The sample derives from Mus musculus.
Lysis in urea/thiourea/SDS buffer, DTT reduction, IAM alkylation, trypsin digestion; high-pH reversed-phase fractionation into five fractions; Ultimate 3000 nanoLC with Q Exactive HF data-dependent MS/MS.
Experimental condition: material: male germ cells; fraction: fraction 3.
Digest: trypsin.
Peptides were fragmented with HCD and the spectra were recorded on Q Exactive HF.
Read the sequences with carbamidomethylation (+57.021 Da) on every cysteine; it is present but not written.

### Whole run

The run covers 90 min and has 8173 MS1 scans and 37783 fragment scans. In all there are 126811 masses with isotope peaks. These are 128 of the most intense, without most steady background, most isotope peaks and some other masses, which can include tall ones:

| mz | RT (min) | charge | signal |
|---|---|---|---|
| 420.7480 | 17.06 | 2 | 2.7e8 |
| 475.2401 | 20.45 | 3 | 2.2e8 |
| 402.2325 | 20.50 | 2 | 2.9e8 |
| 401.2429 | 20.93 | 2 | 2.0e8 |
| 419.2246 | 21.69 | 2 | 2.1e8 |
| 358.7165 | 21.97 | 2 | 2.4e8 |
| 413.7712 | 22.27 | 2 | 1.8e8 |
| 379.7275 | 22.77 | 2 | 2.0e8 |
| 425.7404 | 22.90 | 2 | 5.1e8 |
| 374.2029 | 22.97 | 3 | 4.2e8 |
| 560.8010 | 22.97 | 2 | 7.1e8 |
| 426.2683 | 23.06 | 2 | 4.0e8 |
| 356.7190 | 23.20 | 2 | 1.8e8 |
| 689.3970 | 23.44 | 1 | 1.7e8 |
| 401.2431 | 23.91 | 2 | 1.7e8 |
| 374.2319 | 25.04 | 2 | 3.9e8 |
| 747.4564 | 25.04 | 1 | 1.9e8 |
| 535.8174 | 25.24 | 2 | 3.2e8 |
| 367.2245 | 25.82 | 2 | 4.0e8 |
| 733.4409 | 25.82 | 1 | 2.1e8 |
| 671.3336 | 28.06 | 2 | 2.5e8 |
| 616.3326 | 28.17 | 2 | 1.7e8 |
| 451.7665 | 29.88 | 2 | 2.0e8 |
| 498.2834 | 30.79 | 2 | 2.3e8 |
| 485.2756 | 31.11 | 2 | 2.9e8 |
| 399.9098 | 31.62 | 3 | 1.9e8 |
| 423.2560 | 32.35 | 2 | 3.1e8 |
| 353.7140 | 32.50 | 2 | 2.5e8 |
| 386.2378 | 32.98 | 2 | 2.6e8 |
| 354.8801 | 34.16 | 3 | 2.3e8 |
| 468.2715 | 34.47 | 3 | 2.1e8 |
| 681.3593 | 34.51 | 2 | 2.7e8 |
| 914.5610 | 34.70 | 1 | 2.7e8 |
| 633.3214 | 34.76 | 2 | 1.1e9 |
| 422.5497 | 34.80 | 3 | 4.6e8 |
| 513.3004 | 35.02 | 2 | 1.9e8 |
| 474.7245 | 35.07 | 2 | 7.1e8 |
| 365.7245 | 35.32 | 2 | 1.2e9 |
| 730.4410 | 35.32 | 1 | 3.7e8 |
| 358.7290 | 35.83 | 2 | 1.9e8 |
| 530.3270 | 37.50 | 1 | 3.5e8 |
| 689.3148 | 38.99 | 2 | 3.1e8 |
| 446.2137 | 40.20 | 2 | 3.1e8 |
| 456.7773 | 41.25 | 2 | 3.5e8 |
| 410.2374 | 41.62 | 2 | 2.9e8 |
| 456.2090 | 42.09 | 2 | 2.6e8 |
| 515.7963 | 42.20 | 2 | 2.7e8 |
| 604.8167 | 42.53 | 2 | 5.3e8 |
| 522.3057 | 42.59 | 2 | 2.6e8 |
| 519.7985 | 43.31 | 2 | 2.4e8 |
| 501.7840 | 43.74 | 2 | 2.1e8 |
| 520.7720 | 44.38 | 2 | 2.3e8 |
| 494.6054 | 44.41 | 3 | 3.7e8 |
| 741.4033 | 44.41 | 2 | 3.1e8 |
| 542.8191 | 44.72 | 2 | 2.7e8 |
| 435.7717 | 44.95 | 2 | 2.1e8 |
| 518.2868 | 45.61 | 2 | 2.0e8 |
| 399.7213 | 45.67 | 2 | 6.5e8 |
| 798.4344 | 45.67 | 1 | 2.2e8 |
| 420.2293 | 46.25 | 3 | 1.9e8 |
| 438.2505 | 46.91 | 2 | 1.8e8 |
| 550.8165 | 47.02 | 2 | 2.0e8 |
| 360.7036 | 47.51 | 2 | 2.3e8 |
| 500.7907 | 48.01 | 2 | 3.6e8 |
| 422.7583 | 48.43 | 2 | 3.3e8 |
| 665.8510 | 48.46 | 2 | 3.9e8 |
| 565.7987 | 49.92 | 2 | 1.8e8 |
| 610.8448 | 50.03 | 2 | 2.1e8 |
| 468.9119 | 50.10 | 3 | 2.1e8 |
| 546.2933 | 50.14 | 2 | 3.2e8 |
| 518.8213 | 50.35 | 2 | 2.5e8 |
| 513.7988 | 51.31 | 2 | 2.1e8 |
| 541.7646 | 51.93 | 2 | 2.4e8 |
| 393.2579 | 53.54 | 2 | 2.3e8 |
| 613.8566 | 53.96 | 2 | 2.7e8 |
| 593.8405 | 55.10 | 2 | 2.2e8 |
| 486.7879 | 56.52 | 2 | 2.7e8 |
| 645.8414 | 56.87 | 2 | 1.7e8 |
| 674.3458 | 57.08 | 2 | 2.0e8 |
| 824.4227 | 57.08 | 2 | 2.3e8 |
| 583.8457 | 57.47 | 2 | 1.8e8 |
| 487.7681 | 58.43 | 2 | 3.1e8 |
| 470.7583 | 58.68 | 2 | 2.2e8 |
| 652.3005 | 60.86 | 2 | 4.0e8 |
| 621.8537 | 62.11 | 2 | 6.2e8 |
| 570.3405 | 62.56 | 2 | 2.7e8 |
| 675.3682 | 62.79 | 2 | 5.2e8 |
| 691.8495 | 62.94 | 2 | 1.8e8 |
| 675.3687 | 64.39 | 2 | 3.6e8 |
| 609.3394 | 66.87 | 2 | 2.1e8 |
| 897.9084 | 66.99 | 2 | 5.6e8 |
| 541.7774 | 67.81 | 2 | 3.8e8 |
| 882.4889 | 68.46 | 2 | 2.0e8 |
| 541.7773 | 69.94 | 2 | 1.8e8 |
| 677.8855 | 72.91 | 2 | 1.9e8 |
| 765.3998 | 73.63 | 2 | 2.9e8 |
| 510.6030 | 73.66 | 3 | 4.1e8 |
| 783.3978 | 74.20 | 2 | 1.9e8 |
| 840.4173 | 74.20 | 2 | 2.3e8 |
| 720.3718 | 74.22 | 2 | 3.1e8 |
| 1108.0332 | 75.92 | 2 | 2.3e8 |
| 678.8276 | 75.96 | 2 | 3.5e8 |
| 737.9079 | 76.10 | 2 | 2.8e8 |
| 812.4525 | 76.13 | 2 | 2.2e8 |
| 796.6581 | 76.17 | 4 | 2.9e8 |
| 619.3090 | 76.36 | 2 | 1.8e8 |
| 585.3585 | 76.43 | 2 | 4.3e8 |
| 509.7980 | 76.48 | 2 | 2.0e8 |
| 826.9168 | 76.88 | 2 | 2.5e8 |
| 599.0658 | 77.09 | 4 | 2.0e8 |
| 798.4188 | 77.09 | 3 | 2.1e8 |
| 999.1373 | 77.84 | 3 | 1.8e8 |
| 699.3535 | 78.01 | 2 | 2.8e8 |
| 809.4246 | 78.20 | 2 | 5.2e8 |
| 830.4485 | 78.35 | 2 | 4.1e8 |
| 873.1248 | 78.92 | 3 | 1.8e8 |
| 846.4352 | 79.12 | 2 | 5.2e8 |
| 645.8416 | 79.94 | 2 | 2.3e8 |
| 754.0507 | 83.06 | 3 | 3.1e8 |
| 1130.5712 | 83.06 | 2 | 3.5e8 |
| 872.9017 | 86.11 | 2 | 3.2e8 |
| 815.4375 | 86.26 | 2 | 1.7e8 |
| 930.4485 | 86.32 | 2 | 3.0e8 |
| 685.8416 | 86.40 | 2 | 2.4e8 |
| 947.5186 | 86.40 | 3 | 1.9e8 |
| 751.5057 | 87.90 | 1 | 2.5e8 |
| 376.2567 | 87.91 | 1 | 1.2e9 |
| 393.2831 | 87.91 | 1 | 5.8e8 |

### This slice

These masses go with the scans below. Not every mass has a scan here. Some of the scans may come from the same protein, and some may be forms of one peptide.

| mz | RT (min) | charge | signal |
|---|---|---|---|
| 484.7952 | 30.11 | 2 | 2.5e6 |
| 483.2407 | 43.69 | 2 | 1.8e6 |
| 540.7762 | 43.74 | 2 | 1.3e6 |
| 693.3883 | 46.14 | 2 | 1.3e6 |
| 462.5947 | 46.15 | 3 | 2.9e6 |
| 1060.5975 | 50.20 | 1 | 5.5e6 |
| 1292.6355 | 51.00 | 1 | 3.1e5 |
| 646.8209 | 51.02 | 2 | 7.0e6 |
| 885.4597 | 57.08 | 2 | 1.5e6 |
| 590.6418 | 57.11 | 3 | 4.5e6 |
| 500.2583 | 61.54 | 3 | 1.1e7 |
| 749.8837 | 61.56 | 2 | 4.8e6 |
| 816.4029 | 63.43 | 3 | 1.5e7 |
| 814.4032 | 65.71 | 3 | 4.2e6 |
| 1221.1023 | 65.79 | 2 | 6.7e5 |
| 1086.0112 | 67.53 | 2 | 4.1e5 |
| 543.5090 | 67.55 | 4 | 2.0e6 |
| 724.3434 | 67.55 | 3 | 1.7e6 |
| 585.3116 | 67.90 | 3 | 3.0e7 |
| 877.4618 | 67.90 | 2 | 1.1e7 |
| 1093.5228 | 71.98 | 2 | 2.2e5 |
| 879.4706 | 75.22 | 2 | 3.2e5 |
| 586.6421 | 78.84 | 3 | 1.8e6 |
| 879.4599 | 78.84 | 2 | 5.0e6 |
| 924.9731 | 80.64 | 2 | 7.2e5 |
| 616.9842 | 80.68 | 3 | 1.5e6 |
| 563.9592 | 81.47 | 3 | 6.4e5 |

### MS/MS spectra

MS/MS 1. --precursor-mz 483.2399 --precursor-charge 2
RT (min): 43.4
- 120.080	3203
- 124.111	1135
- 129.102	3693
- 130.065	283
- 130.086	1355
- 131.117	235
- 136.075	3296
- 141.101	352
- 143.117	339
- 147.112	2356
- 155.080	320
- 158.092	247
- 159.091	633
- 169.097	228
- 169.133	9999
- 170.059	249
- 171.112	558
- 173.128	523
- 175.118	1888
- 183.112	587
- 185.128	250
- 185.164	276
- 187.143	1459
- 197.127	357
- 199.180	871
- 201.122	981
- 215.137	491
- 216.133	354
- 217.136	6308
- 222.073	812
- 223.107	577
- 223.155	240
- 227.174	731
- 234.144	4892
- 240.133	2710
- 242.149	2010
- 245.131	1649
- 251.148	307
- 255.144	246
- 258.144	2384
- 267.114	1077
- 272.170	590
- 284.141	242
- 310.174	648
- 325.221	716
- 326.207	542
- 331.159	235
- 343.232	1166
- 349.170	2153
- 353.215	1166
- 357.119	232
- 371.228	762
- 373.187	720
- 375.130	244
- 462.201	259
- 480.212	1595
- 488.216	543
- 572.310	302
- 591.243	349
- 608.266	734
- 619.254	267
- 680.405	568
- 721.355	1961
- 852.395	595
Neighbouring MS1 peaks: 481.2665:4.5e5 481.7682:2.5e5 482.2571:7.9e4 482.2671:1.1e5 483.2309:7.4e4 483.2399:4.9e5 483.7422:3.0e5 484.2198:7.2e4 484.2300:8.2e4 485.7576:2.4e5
Interpreted peaks:
147.112 y1
234.144 y2
349.170 y3
480.212 y4
608.266 y5
721.355 y6
852.395 y7
245.131 b2
129.102 y1-H2O
130.086 y1-NH3
216.133 y2-H2O
331.159 y3-H2O
462.201 y4-H2O
591.243 y5-NH3
217.136 a2
373.187 internal MLQ
375.130 internal QMN[+0.9840]
488.216 internal LQMN[+0.9840]
Rank 1: LMLQMN[+0.9840]SK
Reliability: confident, 99%
Source protein: M-phase phosphoprotein 6 (Mphosph6, Q9D1Q1)

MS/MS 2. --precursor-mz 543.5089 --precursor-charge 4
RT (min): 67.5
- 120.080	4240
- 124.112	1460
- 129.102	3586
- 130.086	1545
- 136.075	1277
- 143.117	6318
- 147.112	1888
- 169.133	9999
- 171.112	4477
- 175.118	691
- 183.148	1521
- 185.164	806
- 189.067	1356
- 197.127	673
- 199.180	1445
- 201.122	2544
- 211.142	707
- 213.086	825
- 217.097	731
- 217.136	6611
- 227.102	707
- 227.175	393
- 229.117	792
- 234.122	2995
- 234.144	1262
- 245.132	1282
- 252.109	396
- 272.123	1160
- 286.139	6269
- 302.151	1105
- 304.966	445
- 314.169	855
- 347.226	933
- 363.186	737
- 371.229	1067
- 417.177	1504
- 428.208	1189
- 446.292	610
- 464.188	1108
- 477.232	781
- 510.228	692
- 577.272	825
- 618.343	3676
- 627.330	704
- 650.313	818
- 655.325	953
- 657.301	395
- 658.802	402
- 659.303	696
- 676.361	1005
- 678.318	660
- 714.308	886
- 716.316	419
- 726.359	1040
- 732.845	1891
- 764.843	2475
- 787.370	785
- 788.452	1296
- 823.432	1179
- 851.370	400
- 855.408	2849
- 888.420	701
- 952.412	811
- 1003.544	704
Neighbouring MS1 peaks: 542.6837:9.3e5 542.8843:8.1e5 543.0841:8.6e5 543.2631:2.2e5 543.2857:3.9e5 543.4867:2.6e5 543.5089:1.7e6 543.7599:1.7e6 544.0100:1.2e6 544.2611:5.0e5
Interpreted peaks:
147.112 y1
363.186 y3
510.228 y4
714.308 y6
851.370 y7
952.412 y8
658.802 y12++
716.316 y13++
764.843 y14++
245.132 b2
302.151 b3
129.102 y1-H2O
130.086 y1-NH3
650.313 y6-CH4SO
787.370 y7-CH4SO
417.177 y7-H2O++
888.420 y8-CH4SO
732.845 y14-CH4SO++
217.136 a2
252.109 internal GGH
286.139 internal GLD
464.188 internal PDGGH
577.272 internal PDGGHL
120.080 immonium F
Rank 1: IMGLDLPDGGHLTHGFM[+15.9949]TDK
Reliability: confident, 99%
Source protein: Serine hydroxymethyltransferase, cytosolic (Shmt1, P50431)

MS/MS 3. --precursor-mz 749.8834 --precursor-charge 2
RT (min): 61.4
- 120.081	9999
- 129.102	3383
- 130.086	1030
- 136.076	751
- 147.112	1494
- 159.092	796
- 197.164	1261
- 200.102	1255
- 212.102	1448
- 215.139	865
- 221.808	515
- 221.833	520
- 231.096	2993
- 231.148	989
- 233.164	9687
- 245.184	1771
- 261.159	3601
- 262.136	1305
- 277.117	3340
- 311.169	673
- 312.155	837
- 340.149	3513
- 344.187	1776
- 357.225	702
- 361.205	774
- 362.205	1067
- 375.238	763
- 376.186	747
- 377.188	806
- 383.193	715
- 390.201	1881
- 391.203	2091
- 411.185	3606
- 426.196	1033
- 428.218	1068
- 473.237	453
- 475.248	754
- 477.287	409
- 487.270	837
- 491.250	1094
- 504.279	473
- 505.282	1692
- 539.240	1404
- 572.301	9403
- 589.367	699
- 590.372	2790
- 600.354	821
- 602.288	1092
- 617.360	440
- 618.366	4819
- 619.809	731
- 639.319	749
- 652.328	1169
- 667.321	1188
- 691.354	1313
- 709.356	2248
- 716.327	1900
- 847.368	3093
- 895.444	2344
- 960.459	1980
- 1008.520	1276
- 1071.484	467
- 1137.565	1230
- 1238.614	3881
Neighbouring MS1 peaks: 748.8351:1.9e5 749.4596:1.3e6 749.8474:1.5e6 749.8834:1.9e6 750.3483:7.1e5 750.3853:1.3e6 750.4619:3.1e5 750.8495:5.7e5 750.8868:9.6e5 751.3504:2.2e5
Interpreted peaks:
147.112 y1
262.136 y2
361.205 y3
475.248 y4
572.301 y5
709.356 y6
895.444 y7
1008.520 y8
1137.565 y9
1238.614 y10
619.809 y10++
261.159 b2
362.205 b3
491.250 b4
129.102 y1-H2O
130.086 y1-NH3
691.354 y6-H2O
473.237 b4-H2O
233.164 a2
212.102 internal PN
215.139 internal IT
231.096 internal TE
311.169 internal PNV
426.196 internal PNVD
120.081 immonium F
159.092 immonium W
Rank 1: FITEIWHPNVDK
Reliability: confident, 99%
Source protein: Ubiquitin-conjugating enzyme E2 G1 (Ube2g1, P62254)

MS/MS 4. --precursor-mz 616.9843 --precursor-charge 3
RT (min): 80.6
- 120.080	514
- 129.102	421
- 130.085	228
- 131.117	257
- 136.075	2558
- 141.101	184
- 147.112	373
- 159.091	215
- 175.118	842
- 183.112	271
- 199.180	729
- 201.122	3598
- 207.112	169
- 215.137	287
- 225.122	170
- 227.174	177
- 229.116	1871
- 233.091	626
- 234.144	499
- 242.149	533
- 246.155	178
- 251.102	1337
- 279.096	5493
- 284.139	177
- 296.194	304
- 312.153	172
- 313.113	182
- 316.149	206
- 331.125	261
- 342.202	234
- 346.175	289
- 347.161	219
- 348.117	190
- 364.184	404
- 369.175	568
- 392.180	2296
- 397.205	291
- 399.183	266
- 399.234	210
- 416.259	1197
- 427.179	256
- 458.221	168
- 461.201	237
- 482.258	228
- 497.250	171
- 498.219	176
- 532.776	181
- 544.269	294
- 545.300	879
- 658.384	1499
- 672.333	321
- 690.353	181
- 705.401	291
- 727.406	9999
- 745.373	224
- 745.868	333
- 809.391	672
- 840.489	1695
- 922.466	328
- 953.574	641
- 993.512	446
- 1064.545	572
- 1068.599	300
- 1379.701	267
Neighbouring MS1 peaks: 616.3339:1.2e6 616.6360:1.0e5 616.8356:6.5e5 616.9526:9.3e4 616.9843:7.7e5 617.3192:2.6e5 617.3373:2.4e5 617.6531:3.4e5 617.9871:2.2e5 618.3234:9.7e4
Interpreted peaks:
147.112 y1
234.144 y2
397.205 y3
544.269 y4
809.391 y6
922.466 y7
993.512 y8
1064.545 y9
532.776 y9++
1379.701 y12
690.353 y12++
229.116 b2
342.202 b3
672.333 b6
129.102 y1-H2O
130.085 y1-NH3
745.373 y13-H2O++
745.868 y13-NH3++
201.122 a2
313.113 internal QSD-H2O
316.149 internal SDI
331.125 internal QSD
120.080 immonium F
136.075 immonium Y
Rank 1: DLIQSDIAALHQFYSK
Reliability: confident, 99%
Source protein: N-lysine methyltransferase SMYD2 (Smyd2, Q8R5A0)

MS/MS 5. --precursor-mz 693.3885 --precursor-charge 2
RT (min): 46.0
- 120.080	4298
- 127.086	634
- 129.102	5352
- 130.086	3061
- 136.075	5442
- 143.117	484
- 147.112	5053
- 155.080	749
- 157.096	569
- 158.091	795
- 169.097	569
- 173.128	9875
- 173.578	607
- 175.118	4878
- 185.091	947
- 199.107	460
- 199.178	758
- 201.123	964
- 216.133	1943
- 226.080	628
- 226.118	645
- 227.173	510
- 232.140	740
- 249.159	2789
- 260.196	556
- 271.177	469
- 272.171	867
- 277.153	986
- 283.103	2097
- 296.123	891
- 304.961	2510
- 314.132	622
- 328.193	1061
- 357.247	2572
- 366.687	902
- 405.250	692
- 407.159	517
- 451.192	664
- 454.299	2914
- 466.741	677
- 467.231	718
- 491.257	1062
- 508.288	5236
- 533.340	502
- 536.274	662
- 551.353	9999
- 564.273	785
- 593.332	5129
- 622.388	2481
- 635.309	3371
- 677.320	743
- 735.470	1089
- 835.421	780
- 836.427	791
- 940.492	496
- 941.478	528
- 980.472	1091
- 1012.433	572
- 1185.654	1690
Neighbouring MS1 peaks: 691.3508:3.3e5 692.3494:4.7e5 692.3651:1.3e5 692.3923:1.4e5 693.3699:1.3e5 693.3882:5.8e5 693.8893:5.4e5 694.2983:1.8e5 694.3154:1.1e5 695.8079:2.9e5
Interpreted peaks:
147.112 y1
260.196 y2
357.247 y3
454.299 y4
551.353 y5
622.388 y6
735.470 y7
1185.654 y11
593.332 y11++
201.123 b2
835.421 b8
466.741 b9++
129.102 y1-H2O
130.086 y1-NH3
173.128 a2
157.096 internal PS-CO
169.097 internal AP
185.091 internal PS
296.123 internal PSE-H2O
314.132 internal PSE
405.250 internal PPPL
451.192 internal PSEH
564.273 internal PSEHL
635.309 internal PSEHLA
836.427 b8 13C
Rank 1: SLPSEHLAPPPLK
Reliability: confident, 99%
Source protein: Probable helicase with zinc finger domain (Helz, Q6DFV5)

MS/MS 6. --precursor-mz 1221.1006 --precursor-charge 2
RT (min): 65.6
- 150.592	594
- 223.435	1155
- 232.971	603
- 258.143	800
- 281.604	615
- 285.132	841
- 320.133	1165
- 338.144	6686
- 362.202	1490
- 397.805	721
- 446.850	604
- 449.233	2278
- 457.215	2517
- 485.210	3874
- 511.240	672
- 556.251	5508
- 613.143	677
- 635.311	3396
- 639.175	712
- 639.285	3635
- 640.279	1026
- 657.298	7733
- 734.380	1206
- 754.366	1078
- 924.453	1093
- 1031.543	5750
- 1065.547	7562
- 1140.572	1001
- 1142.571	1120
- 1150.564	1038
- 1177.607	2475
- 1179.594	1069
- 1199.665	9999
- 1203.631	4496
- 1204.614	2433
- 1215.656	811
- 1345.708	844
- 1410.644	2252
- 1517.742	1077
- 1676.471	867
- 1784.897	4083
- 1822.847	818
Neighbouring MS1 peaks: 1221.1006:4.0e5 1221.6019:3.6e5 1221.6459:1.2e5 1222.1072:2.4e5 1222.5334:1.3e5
Interpreted peaks:
362.202 y3
449.233 y4
635.311 y5
734.380 y6
1031.543 y9
1345.708 y12
1517.742 y14
1784.897 y17
338.144 b3
485.210 b4
556.251 b5
657.298 b6
924.453 b9
1410.644 b14
754.366 b15++
258.143 y2-NH3
1142.571 y10-NH3
320.133 b3-H2O
639.285 b6-H2O
457.215 a4
285.132 internal HF
Rank 1: AEHFATPAVGDSVQPSLVWSSQK
Reliability: confident, 99%
Source protein: RAB11-binding protein RELCH (Relch, Q148V7)

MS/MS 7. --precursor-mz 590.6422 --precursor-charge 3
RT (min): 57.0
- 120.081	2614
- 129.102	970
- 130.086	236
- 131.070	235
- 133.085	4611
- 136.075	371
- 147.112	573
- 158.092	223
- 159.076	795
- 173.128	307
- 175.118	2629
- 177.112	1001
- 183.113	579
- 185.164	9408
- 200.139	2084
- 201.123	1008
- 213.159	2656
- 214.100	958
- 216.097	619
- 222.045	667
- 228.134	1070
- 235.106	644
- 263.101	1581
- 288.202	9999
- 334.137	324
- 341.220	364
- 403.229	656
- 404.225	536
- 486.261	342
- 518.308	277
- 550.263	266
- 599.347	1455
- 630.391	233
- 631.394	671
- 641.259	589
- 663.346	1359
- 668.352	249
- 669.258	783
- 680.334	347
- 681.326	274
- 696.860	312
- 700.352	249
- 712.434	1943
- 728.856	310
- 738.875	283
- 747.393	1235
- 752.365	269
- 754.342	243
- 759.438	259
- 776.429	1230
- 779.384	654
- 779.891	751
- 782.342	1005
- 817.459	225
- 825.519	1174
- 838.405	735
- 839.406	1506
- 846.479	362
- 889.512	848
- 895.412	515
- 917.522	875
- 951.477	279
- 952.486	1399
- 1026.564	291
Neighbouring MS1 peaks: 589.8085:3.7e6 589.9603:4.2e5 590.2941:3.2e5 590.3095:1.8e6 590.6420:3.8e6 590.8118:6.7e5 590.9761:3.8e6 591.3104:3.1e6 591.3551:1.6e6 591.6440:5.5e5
Interpreted peaks:
175.118 y1
288.202 y2
403.229 y3
550.263 y4
663.346 y5
776.429 y6
889.512 y7
1026.564 y8
700.352 y12++
728.856 y13++
779.384 y14++
213.159 b2
158.092 y1-NH3
486.261 y4-CH4SO
599.347 y5-CH4SO
712.434 y6-CH4SO
825.519 y7-CH4SO
668.352 y12-CH4SO++
696.860 y13-CH4SO++
185.164 a2
159.076 internal TG
173.128 internal VT-CO
183.113 internal VT-H2O
201.123 internal VT
216.097 internal TGG
779.891 y14++ 13C
Rank 1: IVTGGSDNHLILM[+15.9949]DLR
Reliability: confident, 99%
Source protein: Serine hydroxymethyltransferase, cytosolic (Shmt1, P50431)

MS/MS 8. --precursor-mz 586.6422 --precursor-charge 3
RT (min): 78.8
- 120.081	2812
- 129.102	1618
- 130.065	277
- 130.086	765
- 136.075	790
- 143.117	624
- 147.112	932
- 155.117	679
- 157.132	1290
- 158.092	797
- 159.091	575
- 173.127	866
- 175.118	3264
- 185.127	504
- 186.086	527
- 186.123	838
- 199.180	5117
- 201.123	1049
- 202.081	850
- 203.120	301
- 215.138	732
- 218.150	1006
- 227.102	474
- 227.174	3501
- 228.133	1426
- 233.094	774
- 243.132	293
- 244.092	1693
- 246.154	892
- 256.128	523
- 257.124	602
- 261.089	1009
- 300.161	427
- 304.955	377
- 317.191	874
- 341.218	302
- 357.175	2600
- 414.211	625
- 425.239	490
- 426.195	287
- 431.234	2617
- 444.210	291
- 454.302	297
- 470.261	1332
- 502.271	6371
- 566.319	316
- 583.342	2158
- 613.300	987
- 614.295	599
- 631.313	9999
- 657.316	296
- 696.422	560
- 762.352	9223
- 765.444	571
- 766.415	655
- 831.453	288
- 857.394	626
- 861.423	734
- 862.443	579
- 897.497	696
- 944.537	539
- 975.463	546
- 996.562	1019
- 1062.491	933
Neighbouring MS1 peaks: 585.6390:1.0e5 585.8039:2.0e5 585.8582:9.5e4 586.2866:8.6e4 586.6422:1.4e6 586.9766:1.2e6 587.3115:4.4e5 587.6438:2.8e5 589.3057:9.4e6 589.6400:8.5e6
Interpreted peaks:
175.118 y1
246.154 y2
317.191 y3
431.234 y4
502.271 y5
631.313 y6
762.352 y7
861.423 y8
975.463 y9
1062.491 y10
227.174 b2
454.302 b4
583.342 b5
696.422 b6
897.497 b8
996.562 b9
158.092 y1-NH3
414.211 y4-NH3
613.300 y6-H2O
566.319 b5-NH3
765.444 b7-H2O
199.180 a2
173.127 internal LS-CO
186.086 internal AN
201.123 internal LS
202.081 internal SN
215.138 internal EL-CO
228.133 internal IN
233.094 internal ME-CO
243.132 internal EL
244.092 internal NE
257.124 internal ANA
261.089 internal ME
341.218 internal IIN
357.175 internal INE
444.210 internal NELS
470.261 internal IINE
Rank 1: LIINELSNVMEANAAR
Reliability: confident, 99%
Source protein: Importin-9 (Ipo9, Q91YE6)

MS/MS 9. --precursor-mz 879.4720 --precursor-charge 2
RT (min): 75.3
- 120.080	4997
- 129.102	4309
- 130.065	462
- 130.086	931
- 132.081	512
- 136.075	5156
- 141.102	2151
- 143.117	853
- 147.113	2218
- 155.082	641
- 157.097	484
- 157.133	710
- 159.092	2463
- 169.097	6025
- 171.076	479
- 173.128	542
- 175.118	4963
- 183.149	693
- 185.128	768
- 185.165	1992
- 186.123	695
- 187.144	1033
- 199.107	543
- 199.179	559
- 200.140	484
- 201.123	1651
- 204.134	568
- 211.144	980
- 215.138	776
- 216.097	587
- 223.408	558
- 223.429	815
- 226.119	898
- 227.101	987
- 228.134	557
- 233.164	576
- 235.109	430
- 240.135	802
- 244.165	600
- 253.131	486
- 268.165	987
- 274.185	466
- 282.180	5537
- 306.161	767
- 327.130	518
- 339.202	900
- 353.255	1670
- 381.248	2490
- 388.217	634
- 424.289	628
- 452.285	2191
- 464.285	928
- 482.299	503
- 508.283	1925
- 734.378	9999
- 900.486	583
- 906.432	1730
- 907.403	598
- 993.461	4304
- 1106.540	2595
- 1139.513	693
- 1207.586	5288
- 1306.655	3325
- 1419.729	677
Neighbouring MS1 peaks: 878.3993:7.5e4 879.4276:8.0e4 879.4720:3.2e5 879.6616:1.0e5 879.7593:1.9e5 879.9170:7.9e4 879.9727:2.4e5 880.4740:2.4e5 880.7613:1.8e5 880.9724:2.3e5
Interpreted peaks:
175.118 y1
274.185 y2
508.283 y4
734.378 y6
906.432 y8
993.461 y9
1106.540 y10
1207.586 y11
1306.655 y12
1419.729 y13
268.165 b3
339.202 b4
452.285 b5
143.117 a2
424.289 a5
141.102 internal AP-CO
157.133 internal AL-CO
169.097 internal AP
173.128 internal VT-CO
185.128 internal AL
187.144 internal TL-CO
199.107 internal PE-CO
201.123 internal VT
215.138 internal TL
227.101 internal PE
240.135 internal APA
282.180 internal PAL
381.248 internal PALV
120.080 immonium F
Rank 1: VAPALVTLSGDPEFSVR
Reliability: confident, 99%
Source protein: a variant or close relative of RAB11-binding protein RELCH (Relch, Q148V7)

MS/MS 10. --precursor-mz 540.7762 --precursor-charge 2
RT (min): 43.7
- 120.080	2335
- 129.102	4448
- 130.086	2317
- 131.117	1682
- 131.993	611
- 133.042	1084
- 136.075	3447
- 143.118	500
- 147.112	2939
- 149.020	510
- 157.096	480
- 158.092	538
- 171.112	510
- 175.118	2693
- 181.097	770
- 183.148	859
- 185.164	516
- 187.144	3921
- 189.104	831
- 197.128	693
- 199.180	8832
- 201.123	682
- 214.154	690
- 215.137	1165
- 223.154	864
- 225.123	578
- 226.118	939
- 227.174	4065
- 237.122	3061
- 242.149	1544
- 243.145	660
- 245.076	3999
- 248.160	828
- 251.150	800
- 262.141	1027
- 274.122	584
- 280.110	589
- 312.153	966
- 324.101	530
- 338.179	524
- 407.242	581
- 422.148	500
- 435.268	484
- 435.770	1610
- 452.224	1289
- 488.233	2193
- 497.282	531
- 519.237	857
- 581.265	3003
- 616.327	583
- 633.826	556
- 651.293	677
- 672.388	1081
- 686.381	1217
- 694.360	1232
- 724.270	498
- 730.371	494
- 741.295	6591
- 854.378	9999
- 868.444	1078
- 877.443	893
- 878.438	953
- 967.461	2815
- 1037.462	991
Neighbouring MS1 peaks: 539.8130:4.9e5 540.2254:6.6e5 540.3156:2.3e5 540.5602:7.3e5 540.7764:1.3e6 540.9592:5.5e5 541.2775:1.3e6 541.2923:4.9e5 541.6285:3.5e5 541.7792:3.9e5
Interpreted peaks:
175.118 y1
338.179 y2
452.224 y3
581.265 y4
741.295 y5
854.378 y6
967.461 y7
227.174 b2
158.092 y1-NH3
724.270 y5-NH3
199.180 a2
274.122 internal LC
133.042 immonium C(cam)
136.075 immonium Y
Rank 1: ILLCENYR
Reliability: confident, 99%
Source protein: Probable helicase with zinc finger domain (Helz, Q6DFV5)

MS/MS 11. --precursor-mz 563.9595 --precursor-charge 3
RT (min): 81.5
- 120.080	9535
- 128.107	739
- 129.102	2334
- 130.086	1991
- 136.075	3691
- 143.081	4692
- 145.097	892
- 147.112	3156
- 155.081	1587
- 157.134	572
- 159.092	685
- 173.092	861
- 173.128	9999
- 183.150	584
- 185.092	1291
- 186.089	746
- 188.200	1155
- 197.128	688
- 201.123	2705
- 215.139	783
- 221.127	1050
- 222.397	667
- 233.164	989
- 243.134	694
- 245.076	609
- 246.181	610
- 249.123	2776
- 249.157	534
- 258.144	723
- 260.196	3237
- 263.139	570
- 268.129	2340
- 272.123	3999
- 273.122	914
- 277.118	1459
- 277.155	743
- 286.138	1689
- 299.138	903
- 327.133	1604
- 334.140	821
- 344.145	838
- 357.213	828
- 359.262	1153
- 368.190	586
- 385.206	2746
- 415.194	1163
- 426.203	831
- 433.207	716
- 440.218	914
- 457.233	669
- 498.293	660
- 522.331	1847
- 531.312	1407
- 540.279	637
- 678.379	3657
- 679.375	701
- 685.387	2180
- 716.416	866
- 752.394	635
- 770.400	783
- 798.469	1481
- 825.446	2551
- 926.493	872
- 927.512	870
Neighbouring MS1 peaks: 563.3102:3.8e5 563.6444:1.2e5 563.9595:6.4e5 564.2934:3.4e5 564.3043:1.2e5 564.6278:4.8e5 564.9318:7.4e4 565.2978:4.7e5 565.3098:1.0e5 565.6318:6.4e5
Interpreted peaks:
147.112 y1
260.196 y2
359.262 y3
522.331 y4
685.387 y5
798.469 y6
927.512 y7
201.123 b2
129.102 y1-H2O
130.086 y1-NH3
173.128 a2
334.140 internal FEG
426.203 internal YYV
440.218 internal LYY
120.080 immonium F
136.075 immonium Y
Rank 1: SIFEGGATELYYVLK
Reliability: confident, 99%
Source protein: LIM domain-binding protein 1 (Ldb1, P70662)

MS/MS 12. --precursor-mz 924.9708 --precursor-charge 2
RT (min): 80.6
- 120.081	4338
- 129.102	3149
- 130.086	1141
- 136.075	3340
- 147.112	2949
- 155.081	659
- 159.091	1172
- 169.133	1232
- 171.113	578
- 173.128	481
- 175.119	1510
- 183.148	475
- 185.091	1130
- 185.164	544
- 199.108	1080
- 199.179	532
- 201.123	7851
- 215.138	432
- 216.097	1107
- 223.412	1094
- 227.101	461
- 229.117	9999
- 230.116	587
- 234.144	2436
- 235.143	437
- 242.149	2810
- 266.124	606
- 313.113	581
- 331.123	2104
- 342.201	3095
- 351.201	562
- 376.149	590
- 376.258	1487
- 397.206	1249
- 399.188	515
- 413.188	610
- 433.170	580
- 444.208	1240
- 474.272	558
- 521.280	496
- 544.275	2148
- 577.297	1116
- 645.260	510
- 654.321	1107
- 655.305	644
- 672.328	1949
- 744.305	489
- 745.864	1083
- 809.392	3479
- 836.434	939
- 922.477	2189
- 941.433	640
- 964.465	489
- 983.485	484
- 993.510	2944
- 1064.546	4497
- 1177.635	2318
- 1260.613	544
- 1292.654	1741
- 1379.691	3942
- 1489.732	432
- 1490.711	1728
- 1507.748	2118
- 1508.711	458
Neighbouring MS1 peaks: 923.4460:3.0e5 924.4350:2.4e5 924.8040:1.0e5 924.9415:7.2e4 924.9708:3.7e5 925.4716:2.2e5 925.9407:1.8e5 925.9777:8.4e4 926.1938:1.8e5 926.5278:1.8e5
The same neutral mass as scan 4, at another charge and at about the same time. Recurring here: scan 4's y2, y3, y4, y6, y7, y8, y9 and y12.
Interpreted peaks:
147.112 y1
234.144 y2
397.206 y3
544.275 y4
809.392 y6
922.477 y7
993.510 y8
1064.546 y9
1292.654 y11
1379.691 y12
1507.748 y13
229.117 b2
342.201 b3
129.102 y1-H2O
130.086 y1-NH3
1489.732 y13-H2O
1490.711 y13-NH3
745.864 y13-NH3++
201.123 a2
216.097 internal QS
242.149 internal IQ
266.124 internal HQ
313.113 internal QSD-H2O
331.123 internal QSD
444.208 internal IQSD
120.081 immonium F
136.075 immonium Y
Rank 1: DLIQSDIAALHQFYSK
Reliability: confident, 99%
Source protein: N-lysine methyltransferase SMYD2 (Smyd2, Q8R5A0)

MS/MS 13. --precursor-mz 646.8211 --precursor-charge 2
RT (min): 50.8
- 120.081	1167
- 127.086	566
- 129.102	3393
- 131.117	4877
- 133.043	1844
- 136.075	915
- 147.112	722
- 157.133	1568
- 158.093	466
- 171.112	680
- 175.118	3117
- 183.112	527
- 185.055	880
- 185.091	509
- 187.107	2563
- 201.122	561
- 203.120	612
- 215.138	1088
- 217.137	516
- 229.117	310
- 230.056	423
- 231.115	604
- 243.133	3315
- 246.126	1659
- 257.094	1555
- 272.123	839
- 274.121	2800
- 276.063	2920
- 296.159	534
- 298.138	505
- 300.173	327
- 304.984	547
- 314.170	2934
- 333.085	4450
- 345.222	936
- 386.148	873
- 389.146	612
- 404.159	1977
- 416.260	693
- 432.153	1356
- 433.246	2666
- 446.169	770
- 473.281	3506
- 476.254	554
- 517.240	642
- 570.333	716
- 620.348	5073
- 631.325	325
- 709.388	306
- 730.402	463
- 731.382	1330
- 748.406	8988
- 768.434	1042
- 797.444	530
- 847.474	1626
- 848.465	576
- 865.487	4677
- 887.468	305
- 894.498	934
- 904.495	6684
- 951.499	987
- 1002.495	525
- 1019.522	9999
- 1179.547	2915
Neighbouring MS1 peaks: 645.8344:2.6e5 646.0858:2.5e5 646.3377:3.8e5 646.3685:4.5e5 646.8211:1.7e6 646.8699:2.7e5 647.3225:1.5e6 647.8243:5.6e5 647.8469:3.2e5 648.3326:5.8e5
Interpreted peaks:
175.118 y1
345.222 y3
416.260 y4
473.281 y5
620.348 y6
748.406 y7
847.474 y8
904.495 y9
1019.522 y10
1179.547 y11
274.121 b2
389.146 b3
446.169 b4
158.093 y1-NH3
731.382 y7-NH3
887.468 y9-NH3
1002.495 y10-NH3
246.126 a2
171.112 internal GI
272.123 internal DGV
276.063 internal CD
333.085 internal CDG
432.153 internal CDGV
120.081 immonium F
133.043 immonium C(cam)
Rank 1: ICDGVQFGAGIR
Reliability: confident, 99%
Source protein: Sorting and assembly machinery component 50 homolog (Samm50, Q8BGH2)
Looks chimeric with: LEALPPTPGQLR, charge 2, m/z 646.37; its peaks: b2 243.133, b3 314.170, y5 570.333, y7 768.434, y8 865.487

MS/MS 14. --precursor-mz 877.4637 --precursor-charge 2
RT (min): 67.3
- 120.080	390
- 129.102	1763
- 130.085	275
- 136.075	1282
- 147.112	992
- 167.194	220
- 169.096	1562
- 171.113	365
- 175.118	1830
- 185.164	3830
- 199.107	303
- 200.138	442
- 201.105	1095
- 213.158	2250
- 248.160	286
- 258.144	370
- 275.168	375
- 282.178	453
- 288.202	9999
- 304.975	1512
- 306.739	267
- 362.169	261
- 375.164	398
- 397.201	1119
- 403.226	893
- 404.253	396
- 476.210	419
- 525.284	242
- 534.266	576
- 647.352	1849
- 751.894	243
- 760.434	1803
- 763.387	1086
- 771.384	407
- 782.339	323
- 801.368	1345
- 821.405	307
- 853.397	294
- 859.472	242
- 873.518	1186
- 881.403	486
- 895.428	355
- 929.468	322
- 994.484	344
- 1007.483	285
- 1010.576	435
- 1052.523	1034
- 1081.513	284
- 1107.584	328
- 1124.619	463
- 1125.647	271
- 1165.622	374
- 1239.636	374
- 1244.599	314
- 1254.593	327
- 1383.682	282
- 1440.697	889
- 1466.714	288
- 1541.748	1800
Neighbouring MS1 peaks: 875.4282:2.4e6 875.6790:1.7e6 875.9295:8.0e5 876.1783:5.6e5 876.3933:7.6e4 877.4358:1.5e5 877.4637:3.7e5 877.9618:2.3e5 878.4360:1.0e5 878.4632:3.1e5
Relative to scan 7, the neutral mass is about 15.99 Da lighter. Recurring here: scan 7's b2, y1, y2 and y3. Moved by the same mass: that scan's y4 to 534.266, y5 to 647.352, y6 to 760.434, y7 to 873.518, y8 to 1010.576.
Interpreted peaks:
175.118 y1
288.202 y2
403.226 y3
534.266 y4
647.352 y5
760.434 y6
873.518 y7
1010.576 y8
1124.619 y9
1239.636 y10
1383.682 y12
1440.697 y13
1541.748 y14
771.384 y14++
213.158 b2
881.403 b9
994.484 b10
1107.584 b11
1466.714 b14
185.164 a2
258.144 internal VTG
Rank 1: IVTGGSDNHLILMDLR
Reliability: confident, 99%
Source protein: Serine hydroxymethyltransferase, cytosolic (Shmt1, P50431)

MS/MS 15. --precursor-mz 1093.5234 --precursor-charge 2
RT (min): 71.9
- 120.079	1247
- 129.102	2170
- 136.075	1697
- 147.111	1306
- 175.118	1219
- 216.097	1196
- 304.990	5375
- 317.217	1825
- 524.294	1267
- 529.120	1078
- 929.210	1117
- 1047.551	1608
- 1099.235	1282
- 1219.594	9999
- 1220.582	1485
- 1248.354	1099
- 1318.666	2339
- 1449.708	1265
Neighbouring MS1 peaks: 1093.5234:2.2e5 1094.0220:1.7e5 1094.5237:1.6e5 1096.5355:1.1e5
Interpreted peaks:
147.111 y1
317.217 y3
1047.551 y10
1219.594 y12
1318.666 y13
1449.708 y14
129.102 y1-H2O
216.097 internal NT
136.075 immonium Y
Rank 1: LTGSYNTMVGN[+0.9840]NEGSMVLGLK
Reliability: likely, 80%
Also possible: LTGSYNTMVGNN[+0.9840]EGSMVLGLK - unlikely, 5%
The peaks do not settle the modification site.
Source protein: Sorting and assembly machinery component 50 homolog (Samm50, Q8BGH2)

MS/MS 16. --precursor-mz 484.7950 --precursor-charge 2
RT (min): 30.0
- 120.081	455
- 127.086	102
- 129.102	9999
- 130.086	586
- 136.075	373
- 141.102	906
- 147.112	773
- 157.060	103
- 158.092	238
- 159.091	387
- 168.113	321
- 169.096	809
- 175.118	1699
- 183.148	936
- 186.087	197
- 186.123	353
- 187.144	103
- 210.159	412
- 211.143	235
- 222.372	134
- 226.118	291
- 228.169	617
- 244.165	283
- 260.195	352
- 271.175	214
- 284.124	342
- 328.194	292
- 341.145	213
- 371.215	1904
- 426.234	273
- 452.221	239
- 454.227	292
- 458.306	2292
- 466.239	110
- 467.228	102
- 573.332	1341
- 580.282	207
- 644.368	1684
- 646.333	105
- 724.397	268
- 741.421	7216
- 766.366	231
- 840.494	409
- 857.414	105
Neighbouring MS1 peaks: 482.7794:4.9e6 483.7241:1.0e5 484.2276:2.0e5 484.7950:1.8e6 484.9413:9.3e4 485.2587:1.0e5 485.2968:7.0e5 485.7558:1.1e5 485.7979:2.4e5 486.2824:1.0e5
Interpreted peaks:
175.118 y1
458.306 y4
573.332 y5
644.368 y6
741.421 y7
371.215 y7++
840.494 y8
228.169 b2
158.092 y1-NH3
271.175 y2-NH3
724.397 y7-NH3
210.159 b2-H2O
211.143 b2-NH3
141.102 internal PA-CO
169.096 internal PA
284.124 internal PAD
341.145 internal PADG
454.227 internal PADGI
Rank 1: KVPADGILR
Reliability: confident, 99%
Source protein: Lysine-specific demethylase 2B (Kdm2b, Q6P1G2)

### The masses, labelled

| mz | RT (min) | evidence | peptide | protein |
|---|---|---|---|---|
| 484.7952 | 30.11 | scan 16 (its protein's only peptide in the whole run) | KVPADGILR | Kdm2b (rests on one peptide) |
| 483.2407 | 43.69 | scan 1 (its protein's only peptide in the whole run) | LMLQMN[+0.9840]SK | Mphosph6 (rests on one peptide) |
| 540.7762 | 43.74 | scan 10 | ILLCENYR | Helz |
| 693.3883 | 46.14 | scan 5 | SLPSEHLAPPPLK | Helz |
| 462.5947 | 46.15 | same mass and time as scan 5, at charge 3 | SLPSEHLAPPPLK | Helz |
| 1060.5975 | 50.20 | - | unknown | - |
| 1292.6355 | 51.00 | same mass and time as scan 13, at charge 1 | ICDGVQFGAGIR | Samm50 |
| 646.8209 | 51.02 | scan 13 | ICDGVQFGAGIR | Samm50 |
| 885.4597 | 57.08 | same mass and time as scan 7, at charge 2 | IVTGGSDNHLILM[+15.9949]DLR | Shmt1 |
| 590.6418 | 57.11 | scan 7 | IVTGGSDNHLILM[+15.9949]DLR | Shmt1 |
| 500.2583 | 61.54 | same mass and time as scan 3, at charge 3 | FITEIWHPNVDK | Ube2g1 |
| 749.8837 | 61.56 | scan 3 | FITEIWHPNVDK | Ube2g1 |
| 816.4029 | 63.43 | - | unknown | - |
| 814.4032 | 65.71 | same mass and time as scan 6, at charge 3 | AEHFATPAVGDSVQPSLVWSSQK | Relch |
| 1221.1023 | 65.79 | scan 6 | AEHFATPAVGDSVQPSLVWSSQK | Relch |
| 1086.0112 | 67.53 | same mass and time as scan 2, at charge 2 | IMGLDLPDGGHLTHGFM[+15.9949]TDK | Shmt1 |
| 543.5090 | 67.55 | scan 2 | IMGLDLPDGGHLTHGFM[+15.9949]TDK | Shmt1 |
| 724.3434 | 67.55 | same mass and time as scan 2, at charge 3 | IMGLDLPDGGHLTHGFM[+15.9949]TDK | Shmt1 |
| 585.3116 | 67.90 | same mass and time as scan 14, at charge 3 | IVTGGSDNHLILMDLR | Shmt1 |
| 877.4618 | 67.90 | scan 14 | IVTGGSDNHLILMDLR | Shmt1 |
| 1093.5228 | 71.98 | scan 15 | LTGSYNTMVGN[+0.9840]NEGSMVLGLK (site uncertain) | Samm50 |
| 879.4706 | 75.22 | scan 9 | VAPALVTLSGDPEFSVR | a variant or close relative of Relch |
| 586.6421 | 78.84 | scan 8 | LIINELSNVMEANAAR | Ipo9 |
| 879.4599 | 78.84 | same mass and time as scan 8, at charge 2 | LIINELSNVMEANAAR | Ipo9 |
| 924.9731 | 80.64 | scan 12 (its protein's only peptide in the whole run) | DLIQSDIAALHQFYSK | Smyd2 (rests on one peptide) |
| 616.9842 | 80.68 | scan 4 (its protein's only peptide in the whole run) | DLIQSDIAALHQFYSK | Smyd2 (rests on one peptide) |
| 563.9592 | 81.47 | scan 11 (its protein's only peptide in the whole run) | SIFEGGATELYYVLK | Ldb1 (rests on one peptide) |

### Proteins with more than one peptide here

- Scans 2, 7 and 14: 2 peptides of Serine hydroxymethyltransferase, cytosolic (Shmt1, P50431). These scans cover residues 132-151 and 343-358 of its 478 residues.
- Scans 5 and 10: 2 peptides of Probable helicase with zinc finger domain (Helz, Q6DFV5). These scans cover residues 860-867 and 1685-1697 of its 1964 residues.
- Scans 6 and 9: 2 peptides of RAB11-binding protein RELCH (Relch, Q148V7) or of its close relatives.
- Scans 13 and 15: 2 peptides of Sorting and assembly machinery component 50 homolog (Samm50, Q8BGH2). These scans cover residues 128-148 and 456-467 of its 469 residues.